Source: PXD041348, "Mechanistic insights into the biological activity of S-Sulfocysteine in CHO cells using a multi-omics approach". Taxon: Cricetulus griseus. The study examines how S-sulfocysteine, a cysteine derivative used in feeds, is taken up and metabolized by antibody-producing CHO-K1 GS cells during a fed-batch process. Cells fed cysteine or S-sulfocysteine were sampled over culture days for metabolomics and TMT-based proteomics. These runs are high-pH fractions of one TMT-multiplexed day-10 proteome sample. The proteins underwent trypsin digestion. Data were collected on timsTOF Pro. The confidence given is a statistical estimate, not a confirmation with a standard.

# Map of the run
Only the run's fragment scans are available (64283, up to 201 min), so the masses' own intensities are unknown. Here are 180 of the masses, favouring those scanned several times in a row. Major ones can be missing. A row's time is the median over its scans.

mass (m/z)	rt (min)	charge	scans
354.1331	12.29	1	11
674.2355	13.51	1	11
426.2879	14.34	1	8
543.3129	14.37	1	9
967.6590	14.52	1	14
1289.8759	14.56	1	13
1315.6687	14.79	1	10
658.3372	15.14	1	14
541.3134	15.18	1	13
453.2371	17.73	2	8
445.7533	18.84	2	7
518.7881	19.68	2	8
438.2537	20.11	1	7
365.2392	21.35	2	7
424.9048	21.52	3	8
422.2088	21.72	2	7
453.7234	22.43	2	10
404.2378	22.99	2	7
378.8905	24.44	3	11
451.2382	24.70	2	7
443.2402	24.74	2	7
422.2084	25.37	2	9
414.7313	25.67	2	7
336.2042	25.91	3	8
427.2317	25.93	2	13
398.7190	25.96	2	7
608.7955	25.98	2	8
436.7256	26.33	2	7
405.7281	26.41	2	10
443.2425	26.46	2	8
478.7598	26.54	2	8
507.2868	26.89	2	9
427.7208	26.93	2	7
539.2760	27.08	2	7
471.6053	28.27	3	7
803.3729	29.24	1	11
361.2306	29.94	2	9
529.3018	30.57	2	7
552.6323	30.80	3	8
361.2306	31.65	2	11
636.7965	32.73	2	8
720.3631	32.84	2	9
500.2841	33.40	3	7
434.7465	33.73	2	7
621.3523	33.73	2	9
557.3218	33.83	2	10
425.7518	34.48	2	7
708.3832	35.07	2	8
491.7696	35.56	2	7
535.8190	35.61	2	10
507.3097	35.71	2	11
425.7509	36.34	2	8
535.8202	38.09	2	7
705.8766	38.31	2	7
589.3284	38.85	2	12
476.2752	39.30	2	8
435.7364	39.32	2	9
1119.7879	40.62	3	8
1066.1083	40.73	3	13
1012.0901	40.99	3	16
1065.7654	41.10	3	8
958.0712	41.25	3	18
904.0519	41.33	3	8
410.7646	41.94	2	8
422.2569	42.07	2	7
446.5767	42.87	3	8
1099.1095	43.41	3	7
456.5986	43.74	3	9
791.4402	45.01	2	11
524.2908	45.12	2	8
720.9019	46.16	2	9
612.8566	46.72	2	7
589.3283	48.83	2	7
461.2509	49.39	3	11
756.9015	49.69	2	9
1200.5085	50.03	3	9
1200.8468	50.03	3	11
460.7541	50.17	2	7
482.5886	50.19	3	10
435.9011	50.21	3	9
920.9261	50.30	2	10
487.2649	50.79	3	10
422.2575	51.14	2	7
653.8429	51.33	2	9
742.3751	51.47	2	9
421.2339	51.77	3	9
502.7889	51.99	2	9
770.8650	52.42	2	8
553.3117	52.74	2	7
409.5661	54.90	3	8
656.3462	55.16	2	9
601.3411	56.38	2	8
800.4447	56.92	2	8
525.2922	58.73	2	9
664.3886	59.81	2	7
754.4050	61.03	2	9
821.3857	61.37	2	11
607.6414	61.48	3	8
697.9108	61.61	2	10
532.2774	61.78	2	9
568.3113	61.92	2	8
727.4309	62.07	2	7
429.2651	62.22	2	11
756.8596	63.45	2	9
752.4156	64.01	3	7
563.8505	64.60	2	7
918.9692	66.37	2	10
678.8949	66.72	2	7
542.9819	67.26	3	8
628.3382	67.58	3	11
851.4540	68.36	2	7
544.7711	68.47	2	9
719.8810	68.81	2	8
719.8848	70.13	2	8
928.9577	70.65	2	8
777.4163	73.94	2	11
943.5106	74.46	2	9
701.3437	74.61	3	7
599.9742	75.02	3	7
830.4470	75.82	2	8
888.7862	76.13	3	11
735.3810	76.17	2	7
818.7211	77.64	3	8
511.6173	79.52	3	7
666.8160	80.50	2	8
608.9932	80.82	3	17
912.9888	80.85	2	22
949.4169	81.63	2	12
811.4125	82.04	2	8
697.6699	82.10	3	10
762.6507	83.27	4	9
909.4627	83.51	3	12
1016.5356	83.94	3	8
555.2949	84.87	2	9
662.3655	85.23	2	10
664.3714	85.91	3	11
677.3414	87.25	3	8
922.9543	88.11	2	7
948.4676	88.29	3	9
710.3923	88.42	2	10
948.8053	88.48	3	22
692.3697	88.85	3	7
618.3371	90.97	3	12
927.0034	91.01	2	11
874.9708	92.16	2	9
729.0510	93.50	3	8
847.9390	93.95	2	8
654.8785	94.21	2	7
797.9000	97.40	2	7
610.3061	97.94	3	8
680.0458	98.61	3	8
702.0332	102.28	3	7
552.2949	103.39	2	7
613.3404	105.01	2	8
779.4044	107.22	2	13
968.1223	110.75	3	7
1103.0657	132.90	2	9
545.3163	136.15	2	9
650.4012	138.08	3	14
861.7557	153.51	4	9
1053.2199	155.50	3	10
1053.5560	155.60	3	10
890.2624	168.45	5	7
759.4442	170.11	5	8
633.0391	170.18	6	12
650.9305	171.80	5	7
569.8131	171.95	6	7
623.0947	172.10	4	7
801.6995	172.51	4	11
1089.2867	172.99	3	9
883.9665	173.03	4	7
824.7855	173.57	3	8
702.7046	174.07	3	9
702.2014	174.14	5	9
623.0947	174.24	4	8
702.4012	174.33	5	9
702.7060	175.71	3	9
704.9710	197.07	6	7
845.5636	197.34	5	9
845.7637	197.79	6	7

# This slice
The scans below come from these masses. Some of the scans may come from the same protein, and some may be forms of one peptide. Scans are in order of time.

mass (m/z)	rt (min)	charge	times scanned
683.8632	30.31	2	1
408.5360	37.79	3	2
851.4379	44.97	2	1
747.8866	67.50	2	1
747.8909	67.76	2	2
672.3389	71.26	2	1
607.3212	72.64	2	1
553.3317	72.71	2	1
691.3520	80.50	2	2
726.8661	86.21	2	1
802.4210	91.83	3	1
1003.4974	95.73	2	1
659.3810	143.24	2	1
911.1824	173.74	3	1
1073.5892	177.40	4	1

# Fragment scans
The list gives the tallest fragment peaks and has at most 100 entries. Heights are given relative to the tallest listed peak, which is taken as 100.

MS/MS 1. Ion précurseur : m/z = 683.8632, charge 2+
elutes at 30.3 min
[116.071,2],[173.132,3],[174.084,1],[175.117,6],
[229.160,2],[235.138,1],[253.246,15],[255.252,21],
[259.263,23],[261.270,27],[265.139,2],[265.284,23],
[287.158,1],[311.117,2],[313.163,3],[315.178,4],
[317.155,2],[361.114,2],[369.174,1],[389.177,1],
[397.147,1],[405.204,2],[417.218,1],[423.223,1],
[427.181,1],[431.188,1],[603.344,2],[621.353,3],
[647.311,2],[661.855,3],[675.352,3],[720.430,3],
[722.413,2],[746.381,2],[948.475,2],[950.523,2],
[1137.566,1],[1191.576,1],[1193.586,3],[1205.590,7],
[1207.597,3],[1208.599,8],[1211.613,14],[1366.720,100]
Peak labels: 175.117 y1+, 417.218 y3+, 647.311 y5+, 746.381 y6+, 948.475 y8+, 621.353 b3+, 720.430 b4+, 950.523 b6+, 603.344 b3-H2O+, 675.352 p-NH3++, 1366.720 p+
Call: (tmtpro)-NTTVTEQNR (90%)
Protein: Protein CLEC16A isoform X1 (Clec16a, A0A9J7GAQ0)

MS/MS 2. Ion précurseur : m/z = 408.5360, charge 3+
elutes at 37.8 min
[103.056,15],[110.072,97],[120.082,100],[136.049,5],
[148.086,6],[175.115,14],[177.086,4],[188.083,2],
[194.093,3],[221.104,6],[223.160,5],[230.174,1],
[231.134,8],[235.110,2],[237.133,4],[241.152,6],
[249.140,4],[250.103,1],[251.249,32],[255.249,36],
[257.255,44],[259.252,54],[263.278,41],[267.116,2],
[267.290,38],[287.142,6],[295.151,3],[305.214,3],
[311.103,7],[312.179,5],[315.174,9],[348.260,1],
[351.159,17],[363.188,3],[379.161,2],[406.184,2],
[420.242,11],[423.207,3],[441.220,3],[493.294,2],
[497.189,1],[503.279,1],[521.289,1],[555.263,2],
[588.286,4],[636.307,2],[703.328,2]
Peak labels: 312.179 y2+, 441.220 y3+, 588.286 y4+, 703.328 y5+, 235.110 y5+++, 420.242 b1+, 521.289 b2+, 636.307 b3+, 295.151 y2-NH3+, 423.207 y3-H2O+, 503.279 b2-H2O+, 493.294 a2+, 110.072 immonium H, 120.082 immonium F, 305.214 cleaved tag
Call: (tmtpro)-DTDFEHR (98%)
Protein: ATP-dependent 6-phosphofructokinase (Pfkl, A0A8C2M7T8)

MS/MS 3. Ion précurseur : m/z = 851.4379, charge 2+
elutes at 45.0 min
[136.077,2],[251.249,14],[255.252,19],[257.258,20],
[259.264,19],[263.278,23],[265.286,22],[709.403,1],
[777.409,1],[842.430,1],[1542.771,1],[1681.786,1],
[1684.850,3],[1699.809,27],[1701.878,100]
Peak labels: 709.403 y3+, 777.409 b4+, 842.430 p-H2O++, 1701.878 p+
Call: (tmtpro)-EQNTTDEEK(tmtpro) (90%)
Protein: Protein CLEC16A isoform X1 (Clec16a, A0A9J7GAQ0)

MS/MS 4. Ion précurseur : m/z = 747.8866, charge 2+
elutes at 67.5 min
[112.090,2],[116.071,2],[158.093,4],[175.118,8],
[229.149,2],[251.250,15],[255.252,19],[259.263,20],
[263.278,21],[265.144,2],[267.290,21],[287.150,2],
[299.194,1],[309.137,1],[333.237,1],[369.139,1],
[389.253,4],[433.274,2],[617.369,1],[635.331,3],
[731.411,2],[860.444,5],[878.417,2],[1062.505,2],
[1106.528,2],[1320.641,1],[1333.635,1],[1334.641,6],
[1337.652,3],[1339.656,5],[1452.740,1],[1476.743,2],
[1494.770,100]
Peak labels: 175.118 y1+, 389.253 y3+, 617.369 y5+, 731.411 y6+, 860.444 y7+, 1062.505 y9+, 433.274 b1+, 635.331 b3+, 878.417 b5+, 1106.528 b7+, 1320.641 b9+, 158.093 y1-NH3+, 1494.770 p+
Call: (tmtpro)-QSDENLDLTR (90%)
Protein: Lon protease homolog, mitochondrial (Lonp1, A0A9J7G0I4)

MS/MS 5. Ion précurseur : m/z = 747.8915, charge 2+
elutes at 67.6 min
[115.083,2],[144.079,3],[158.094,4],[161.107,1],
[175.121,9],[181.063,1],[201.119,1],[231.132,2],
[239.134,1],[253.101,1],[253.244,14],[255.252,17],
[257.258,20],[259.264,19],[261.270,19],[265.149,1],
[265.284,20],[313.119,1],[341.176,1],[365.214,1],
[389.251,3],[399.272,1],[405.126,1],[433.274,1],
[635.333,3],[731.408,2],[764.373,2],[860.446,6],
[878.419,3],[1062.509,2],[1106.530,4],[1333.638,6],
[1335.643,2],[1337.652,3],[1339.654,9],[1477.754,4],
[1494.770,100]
Same precursor as scan 4 and at about the same time. Shared peaks include scan 4's b3+, b5+, b7+, y1+, y3+, y6+, y7+ and y9+.
Peak labels: 175.121 y1+, 389.251 y3+, 731.408 y6+, 860.446 y7+, 1062.509 y9+, 433.274 b1+, 635.333 b3+, 764.373 b4+, 878.419 b5+, 1106.530 b7+, 158.094 y1-NH3+, 1494.770 p+
Call: (tmtpro)-QSDENLDLTR (90%)
Protein: Lon protease homolog, mitochondrial (Lonp1, A0A9J7G0I4)

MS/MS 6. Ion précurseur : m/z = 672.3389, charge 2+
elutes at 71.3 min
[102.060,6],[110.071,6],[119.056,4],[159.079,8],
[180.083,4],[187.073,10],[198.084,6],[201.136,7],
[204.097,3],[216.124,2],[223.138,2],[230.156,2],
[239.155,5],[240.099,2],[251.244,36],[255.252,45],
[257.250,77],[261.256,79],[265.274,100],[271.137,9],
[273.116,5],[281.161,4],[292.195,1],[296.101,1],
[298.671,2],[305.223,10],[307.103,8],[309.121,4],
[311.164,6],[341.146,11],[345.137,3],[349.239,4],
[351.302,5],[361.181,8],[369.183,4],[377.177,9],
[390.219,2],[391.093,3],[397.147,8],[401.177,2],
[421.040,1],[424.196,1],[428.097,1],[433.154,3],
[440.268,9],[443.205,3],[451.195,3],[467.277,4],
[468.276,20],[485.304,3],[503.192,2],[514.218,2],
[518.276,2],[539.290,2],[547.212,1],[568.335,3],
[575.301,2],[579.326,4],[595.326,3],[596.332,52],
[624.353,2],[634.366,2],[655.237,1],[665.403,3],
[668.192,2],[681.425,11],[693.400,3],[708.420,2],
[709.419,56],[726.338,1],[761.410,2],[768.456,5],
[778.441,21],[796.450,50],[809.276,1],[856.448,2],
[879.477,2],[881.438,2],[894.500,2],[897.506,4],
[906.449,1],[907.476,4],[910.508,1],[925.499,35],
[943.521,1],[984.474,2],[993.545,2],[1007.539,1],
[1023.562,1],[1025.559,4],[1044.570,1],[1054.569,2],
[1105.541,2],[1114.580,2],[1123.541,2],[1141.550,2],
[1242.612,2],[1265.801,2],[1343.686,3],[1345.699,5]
Peak labels: 204.097 y2+, 468.276 b1+, 596.332 b2+, 709.419 b3+, 796.450 b4+, 925.499 b5+, 187.073 y2-NH3+, 273.116 y3-H2O+, 401.177 y4-H2O+, 778.441 b4-H2O+, 907.476 b5-H2O+, 568.335 a2+, 681.425 a3+, 768.456 a4+, 345.137 internal-SEQ
Call: (tmtpro)-YQLSEQSAN (98%)
Protein: von Willebrand factor A domain-containing protein 5A (LOC100759681, A0A9J7JKC1)

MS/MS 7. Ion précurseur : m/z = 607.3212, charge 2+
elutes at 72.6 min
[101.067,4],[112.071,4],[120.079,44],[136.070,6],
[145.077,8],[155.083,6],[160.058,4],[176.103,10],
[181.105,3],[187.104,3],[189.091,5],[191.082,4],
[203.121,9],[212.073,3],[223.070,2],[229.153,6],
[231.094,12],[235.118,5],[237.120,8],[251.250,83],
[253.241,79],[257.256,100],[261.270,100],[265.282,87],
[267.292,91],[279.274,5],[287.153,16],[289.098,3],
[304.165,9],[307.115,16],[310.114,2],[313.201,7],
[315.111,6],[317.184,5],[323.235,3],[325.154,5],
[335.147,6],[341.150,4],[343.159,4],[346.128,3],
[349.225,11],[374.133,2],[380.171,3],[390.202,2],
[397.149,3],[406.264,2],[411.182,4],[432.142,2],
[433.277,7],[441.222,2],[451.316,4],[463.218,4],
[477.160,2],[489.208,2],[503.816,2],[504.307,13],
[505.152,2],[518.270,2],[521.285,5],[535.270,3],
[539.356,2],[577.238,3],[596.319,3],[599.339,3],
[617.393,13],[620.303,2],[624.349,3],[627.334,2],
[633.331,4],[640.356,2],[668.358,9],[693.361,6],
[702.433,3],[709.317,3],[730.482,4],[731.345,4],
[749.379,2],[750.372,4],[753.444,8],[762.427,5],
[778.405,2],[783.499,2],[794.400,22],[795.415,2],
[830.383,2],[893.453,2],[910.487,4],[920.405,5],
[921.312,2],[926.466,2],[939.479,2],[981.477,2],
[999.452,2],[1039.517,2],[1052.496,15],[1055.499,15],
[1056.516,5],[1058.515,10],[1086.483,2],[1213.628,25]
Peak labels: 304.165 y2+, 693.361 y5+, 794.400 y6+, 521.285 b2+, 668.358 b3+, 910.487 b5+, 1039.517 b6+, 640.356 a3+, 120.079 immonium F
Call: (tmtpro)-DTFIEER (90%)
Protein: CTTNBP2 N-terminal like (Cttnbp2nl, G3IKU2)

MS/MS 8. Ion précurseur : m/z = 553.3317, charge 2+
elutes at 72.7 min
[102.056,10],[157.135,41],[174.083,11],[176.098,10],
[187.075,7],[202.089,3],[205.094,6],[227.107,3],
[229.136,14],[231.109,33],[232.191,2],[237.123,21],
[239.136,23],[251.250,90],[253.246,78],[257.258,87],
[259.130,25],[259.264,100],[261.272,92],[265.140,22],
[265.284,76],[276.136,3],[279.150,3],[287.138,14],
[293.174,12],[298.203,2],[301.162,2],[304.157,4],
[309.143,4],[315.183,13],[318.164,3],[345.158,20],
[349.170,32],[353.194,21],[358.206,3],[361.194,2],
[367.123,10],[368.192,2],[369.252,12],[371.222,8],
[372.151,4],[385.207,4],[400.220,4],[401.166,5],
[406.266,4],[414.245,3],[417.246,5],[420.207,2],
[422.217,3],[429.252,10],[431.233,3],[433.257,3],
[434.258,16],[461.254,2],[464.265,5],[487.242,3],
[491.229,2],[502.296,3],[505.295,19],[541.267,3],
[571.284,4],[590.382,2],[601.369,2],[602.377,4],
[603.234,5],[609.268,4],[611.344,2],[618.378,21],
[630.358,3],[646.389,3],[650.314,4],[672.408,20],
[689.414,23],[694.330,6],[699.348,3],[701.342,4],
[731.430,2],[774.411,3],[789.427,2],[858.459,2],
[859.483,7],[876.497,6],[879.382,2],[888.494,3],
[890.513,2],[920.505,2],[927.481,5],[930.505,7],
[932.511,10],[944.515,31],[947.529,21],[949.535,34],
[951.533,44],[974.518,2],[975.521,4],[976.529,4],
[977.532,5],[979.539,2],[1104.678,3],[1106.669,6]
Peak labels: 304.157 y2+, 417.246 y3+, 601.369 y5+, 672.408 y6+, 434.258 b1+, 505.295 b2+, 618.378 b3+, 689.414 b4+, 287.138 y2-NH3+, 400.220 y3-NH3+, 406.266 a1+, 590.382 a3+, 102.056 immonium E
Call: (tmtpro)-EALALER (90%)
Protein: Lon protease homolog, mitochondrial (Lonp1, A0A9J7G0I4)

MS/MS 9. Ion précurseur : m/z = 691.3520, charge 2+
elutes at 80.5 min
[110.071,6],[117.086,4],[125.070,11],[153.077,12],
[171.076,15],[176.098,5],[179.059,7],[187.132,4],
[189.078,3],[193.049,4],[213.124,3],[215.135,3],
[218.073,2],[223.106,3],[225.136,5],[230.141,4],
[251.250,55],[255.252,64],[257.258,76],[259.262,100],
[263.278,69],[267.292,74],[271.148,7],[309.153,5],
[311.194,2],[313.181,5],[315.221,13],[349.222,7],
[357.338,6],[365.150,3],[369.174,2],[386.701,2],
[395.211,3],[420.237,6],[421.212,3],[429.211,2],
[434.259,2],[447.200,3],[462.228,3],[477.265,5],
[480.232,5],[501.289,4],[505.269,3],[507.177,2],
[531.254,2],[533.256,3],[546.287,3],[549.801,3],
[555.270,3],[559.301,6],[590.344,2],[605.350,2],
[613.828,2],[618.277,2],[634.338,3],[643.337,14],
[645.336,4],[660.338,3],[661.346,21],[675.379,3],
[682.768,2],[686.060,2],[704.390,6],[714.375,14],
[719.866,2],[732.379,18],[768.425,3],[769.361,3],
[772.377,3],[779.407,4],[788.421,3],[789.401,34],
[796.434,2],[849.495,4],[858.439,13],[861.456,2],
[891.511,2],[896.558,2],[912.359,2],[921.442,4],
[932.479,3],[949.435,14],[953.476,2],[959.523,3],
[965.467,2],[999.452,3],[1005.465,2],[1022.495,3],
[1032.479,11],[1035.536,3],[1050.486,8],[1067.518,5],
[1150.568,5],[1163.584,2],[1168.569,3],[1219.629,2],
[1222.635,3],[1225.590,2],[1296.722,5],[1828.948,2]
Peak labels: 420.237 b1+, 477.265 b2+, 661.346 b4+, 732.379 b5+, 789.401 b6+, 949.435 b7+, 1050.486 b8+, 1163.584 b9+, 643.337 b4-H2O+, 714.375 b5-H2O+, 1032.479 b8-H2O+, 704.390 a5+, 921.442 a7+
Call: (tmtpro)-DGPSAGC(cam)TIVT (99%)
Protein: Lon protease homolog, mitochondrial (Lonp1, A0A9J7G0I4)

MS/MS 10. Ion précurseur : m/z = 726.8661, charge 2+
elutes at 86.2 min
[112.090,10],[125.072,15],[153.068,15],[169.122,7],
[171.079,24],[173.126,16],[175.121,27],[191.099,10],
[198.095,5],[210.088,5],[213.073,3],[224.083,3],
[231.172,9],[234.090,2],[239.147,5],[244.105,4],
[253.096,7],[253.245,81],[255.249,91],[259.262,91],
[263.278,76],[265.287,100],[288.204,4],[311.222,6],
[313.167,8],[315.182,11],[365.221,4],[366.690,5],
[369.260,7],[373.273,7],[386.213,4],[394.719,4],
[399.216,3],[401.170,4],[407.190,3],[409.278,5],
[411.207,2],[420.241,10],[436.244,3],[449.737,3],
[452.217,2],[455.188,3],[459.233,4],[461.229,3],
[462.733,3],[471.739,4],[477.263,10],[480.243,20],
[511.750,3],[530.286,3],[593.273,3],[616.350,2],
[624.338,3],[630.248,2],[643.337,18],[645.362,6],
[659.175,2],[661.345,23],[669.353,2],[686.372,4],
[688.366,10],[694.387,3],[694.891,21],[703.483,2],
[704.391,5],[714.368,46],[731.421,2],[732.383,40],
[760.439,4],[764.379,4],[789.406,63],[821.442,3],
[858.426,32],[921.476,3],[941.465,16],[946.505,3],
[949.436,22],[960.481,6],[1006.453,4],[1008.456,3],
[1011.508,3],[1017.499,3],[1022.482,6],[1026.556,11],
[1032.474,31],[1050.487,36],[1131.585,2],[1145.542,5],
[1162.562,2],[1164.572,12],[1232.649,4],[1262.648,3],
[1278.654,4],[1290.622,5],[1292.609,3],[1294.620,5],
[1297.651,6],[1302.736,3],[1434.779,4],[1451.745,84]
Against scan 9, this peptide measures about 71.03 Da heavier. Recurring here: that scan's b1+, b2+, b4+, b5+, b6+, b7+ and b8+.
Peak labels: 420.241 b1+, 477.263 b2+, 661.345 b4+, 732.383 b5+, 789.406 b6+, 949.436 b7+, 1050.487 b8+, 1262.648 b10+, 643.337 b4-H2O+, 714.368 b5-H2O+, 1032.474 b8-H2O+, 704.391 a5+, 1022.482 a8+
Call: (tmtpro)-DGPSAGC(cam)TIVTA (99%)
Protein: Lon protease homolog, mitochondrial (Lonp1, A0A9J7G0I4)

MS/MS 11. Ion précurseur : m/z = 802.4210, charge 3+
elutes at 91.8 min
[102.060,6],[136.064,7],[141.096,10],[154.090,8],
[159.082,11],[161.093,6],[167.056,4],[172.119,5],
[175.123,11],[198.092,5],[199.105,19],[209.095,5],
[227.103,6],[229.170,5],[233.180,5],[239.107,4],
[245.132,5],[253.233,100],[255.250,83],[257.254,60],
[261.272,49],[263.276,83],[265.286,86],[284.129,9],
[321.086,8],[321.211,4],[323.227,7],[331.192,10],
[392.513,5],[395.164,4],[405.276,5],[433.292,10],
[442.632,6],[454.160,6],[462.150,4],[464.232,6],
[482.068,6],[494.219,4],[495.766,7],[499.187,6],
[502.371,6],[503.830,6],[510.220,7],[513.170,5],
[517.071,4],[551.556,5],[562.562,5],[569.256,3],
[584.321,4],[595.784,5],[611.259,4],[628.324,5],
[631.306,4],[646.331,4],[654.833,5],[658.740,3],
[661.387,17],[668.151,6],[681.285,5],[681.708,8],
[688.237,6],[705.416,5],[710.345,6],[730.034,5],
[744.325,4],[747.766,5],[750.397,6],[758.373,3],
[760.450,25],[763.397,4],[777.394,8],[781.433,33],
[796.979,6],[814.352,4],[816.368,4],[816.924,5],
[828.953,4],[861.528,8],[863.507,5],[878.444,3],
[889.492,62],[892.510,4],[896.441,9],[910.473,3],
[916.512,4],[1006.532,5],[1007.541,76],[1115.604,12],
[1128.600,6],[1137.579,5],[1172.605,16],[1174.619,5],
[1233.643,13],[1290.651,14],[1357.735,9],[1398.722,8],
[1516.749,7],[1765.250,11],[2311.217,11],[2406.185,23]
Peak labels: 781.433 y4+, 910.473 y5+, 1007.541 y6+, 1233.643 y8+, 1290.651 y9+, 710.345 y10++, 1516.749 y11+, 661.387 b3+, 760.450 b4+, 889.492 b5+, 1115.604 b7+, 1172.605 b8+, 1398.722 b10+, 495.766 y6-NH3++, 405.276 a1+, 510.220 internal-PEGPE
Call: (tmtpro)-QLDVEPEGPEPESENK(tmtpro) (90%)
Protein: Lon protease homolog, mitochondrial (Lonp1, A0A9J7G0I4)

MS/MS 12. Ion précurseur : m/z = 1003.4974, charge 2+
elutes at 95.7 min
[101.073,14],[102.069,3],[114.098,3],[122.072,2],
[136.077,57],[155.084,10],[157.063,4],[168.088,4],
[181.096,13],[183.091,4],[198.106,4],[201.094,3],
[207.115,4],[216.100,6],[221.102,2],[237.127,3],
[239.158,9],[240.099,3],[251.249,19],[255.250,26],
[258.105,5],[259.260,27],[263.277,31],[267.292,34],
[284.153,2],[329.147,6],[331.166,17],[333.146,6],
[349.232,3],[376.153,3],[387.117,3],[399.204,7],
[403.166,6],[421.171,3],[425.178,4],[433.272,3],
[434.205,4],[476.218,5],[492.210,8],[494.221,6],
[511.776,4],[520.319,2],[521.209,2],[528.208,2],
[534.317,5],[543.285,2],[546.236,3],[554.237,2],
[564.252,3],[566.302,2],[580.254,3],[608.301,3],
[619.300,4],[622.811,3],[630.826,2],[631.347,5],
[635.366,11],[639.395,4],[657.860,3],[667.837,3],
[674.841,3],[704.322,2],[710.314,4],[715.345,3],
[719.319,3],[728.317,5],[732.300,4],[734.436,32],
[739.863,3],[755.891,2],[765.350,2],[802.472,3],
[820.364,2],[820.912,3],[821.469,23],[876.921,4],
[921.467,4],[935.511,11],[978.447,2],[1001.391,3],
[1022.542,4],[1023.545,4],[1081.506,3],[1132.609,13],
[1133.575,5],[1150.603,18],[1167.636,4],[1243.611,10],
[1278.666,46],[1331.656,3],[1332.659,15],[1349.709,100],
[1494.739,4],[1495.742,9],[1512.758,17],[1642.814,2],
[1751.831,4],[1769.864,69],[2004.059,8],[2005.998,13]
Peak labels: 237.127 y2+, 494.221 y4+, 728.317 y6+, 433.272 b1+, 534.317 b2+, 635.366 b3+, 734.436 b4+, 821.469 b5+, 935.511 b6+, 1022.542 b7+, 1150.603 b8+, 1278.666 b9+, 1349.709 b10+, 1512.758 b11+, 1769.864 b13+, 476.218 y4-H2O+, 710.314 y6-H2O+, 1133.575 b8-NH3+, 1332.659 b10-NH3+, 1494.739 b11-H2O+, 1495.742 b11-NH3+, 1751.831 b13-H2O+, 329.147 internal-QEA, 421.171 internal-YQE, 492.210 internal-AYQE, 136.077 immonium Y, 1023.545 b7+ M+1
Call: (tmtpro)-QTTVSNSQQAYQEAF (99%)
Protein: 14-3-3 protein beta/alpha (Ywhab, A0A8C2MRH7)

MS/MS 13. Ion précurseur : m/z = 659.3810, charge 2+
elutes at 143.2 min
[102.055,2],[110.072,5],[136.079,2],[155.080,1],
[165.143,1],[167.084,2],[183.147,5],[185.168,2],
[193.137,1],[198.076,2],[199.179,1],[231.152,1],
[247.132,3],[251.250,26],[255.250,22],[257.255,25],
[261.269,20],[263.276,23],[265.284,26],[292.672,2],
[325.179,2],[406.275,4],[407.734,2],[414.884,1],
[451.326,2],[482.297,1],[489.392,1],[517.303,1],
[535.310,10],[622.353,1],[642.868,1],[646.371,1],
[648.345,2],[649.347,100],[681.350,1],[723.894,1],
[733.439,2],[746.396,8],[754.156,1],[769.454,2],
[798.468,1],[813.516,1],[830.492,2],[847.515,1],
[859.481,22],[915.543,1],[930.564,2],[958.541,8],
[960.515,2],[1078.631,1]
Peak labels: 247.132 y2+, 535.310 b2+, 649.347 b3+, 746.396 b4+, 859.481 b5+, 958.541 b6+, 517.303 b2-H2O+, 102.055 immonium E
Call: (tmtpro)-TENPLVLID (98%)
Protein: Lon protease homolog, mitochondrial (Lonp1, A0A9J7G0I4)

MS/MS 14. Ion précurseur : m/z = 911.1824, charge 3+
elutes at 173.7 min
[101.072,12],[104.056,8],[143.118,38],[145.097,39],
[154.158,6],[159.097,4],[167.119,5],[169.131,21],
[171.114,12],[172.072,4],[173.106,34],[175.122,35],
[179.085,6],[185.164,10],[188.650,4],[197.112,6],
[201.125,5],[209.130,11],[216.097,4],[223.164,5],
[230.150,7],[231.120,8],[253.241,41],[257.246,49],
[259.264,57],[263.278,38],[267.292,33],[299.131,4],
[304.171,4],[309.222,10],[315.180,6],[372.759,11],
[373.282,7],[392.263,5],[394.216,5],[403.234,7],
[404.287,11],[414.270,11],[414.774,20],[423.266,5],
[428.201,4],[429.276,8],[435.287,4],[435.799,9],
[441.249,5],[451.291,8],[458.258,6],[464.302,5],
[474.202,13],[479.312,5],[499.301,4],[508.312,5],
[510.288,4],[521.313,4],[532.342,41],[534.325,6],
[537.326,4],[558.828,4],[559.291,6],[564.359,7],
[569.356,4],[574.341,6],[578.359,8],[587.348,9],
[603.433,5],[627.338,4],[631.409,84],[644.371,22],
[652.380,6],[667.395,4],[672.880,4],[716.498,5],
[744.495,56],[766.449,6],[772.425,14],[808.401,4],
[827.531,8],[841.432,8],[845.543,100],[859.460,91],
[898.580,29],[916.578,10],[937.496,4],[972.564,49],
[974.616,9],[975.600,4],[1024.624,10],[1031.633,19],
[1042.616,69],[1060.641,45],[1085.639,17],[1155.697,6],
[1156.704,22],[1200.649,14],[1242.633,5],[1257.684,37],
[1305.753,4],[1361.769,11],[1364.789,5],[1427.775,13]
Peak labels: 175.122 y1+, 403.234 y3+, 644.371 y5+, 772.425 y6+, 859.460 y7+, 972.564 y8+, 1085.639 y9+, 1200.649 y10+, 1257.684 y11+, 1427.775 y13+, 404.287 b1+, 532.342 b2+, 631.409 b3+, 744.495 b4+, 845.543 b5+, 916.578 b6+, 1060.641 b8+, 1361.769 b11+, 627.338 y5-NH3+, 827.531 b5-H2O+, 898.580 b6-H2O+, 1042.616 b8-H2O+, 1155.697 b9-H2O+, 1156.704 b9-NH3+, 716.498 a4+, 143.118 internal-GL-CO, 171.114 internal-GL, 201.125 internal-SL, 216.097 internal-SQ, 101.072 immonium Q
Call: (tmtpro)-VQVLTAGSLMGLGDIISQQLVER (99%)
Protein: Mitochondrial inner membrane protein Mpv17 (Mpv17, A0A9J7G9L7)

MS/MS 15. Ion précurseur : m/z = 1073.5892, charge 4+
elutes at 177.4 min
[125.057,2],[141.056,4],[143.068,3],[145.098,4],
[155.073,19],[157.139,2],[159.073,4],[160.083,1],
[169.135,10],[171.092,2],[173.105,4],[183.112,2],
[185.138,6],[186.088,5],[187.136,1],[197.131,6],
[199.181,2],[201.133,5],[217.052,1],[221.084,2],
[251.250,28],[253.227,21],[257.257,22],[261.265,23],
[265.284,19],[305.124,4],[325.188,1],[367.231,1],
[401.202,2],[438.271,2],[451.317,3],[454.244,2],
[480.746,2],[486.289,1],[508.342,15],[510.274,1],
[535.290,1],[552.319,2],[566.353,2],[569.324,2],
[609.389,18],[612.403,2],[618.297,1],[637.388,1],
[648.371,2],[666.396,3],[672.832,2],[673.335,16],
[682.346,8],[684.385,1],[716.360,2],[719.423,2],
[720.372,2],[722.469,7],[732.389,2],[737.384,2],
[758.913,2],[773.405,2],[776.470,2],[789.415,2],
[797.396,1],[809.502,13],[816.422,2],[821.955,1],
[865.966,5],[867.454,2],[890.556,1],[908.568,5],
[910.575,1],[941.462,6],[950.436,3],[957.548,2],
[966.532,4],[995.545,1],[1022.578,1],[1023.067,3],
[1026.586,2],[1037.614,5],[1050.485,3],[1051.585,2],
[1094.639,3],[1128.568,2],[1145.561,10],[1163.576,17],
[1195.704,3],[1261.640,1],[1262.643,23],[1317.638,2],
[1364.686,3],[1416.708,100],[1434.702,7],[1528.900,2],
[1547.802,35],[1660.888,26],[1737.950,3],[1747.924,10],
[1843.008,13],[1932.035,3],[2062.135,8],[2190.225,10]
Against scan 10, this peptide measures about 2838.61 Da heavier. Shared peaks include scan 10's b5+, b6+, b8+ and b10+.
Peak labels: 451.317 y1+, 508.342 y2+, 609.389 y3+, 722.469 y4+, 809.502 y5+, 908.568 y6+, 1037.614 y7+, 1094.639 y8+, 1195.704 y9+, 2062.135 y17+, 2190.225 y18+, 732.389 b5+, 789.415 b6+, 1050.485 b8+, 1163.576 b9+, 1262.643 b10+, 1434.702 b12+, 1547.802 b13+, 1660.888 b14+, 1747.924 b15+, 1932.035 b17+, 890.556 y6-H2O+, 1022.578 y17-H2O++, 1023.067 y17-NH3++, 1145.561 b9-H2O+, 1416.708 b12-H2O+, 1843.008 b16-H2O+, 186.088 internal-GQ, 325.188 internal-QPV, 438.271 internal-QPVL
Call: (tmtpro)-DGPSAGC(cam)TIVTALLSLALGQPVLQNLAMTGEVSLTGK(tmtpro) (99%)
Protein: Lon protease homolog, mitochondrial (Lonp1, A0A9J7G0I4)

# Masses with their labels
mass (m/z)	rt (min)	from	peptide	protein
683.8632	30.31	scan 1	(tmtpro)-NTTVTEQNR	Clec16a
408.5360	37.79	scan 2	(tmtpro)-DTDFEHR	Pfkl
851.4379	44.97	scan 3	(tmtpro)-EQNTTDEEK(tmtpro)	Clec16a
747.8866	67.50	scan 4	(tmtpro)-QSDENLDLTR	Lonp1
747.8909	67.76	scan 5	(tmtpro)-QSDENLDLTR	Lonp1
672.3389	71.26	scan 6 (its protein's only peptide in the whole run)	(tmtpro)-YQLSEQSAN	von Willebrand factor A domain-containing protein 5A (A0A9J7JKC1) (rests on one peptide)
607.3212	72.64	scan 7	(tmtpro)-DTFIEER	Cttnbp2nl
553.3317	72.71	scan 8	(tmtpro)-EALALER	Lonp1
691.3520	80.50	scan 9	(tmtpro)-DGPSAGC(cam)TIVT	Lonp1
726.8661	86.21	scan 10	(tmtpro)-DGPSAGC(cam)TIVTA	Lonp1
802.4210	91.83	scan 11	(tmtpro)-QLDVEPEGPEPESENK(tmtpro)	Lonp1
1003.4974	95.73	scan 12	(tmtpro)-QTTVSNSQQAYQEAF	Ywhab
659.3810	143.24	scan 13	(tmtpro)-TENPLVLID	Lonp1
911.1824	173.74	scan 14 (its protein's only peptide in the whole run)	(tmtpro)-VQVLTAGSLMGLGDIISQQLVER	Mpv17 (rests on one peptide)
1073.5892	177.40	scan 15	(tmtpro)-DGPSAGC(cam)TIVTALLSLALGQPVLQNLAMTGEVSLTGK(tmtpro)	Lonp1

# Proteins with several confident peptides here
- Scans 1 and 3: 2 peptides of Protein CLEC16A isoform X1 (Clec16a, A0A9J7GAQ0). These scans cover residues 36-44 and 456-464 of its 1060 residues.
- Scans 4, 5, 8, 9, 10, 11, 13 and 15: 7 peptides of Lon protease homolog, mitochondrial (Lonp1, A0A9J7G0I4). These scans cover residues 217-232, 473-482, 582-590, 852-888 and 954-960 of its 960 residues.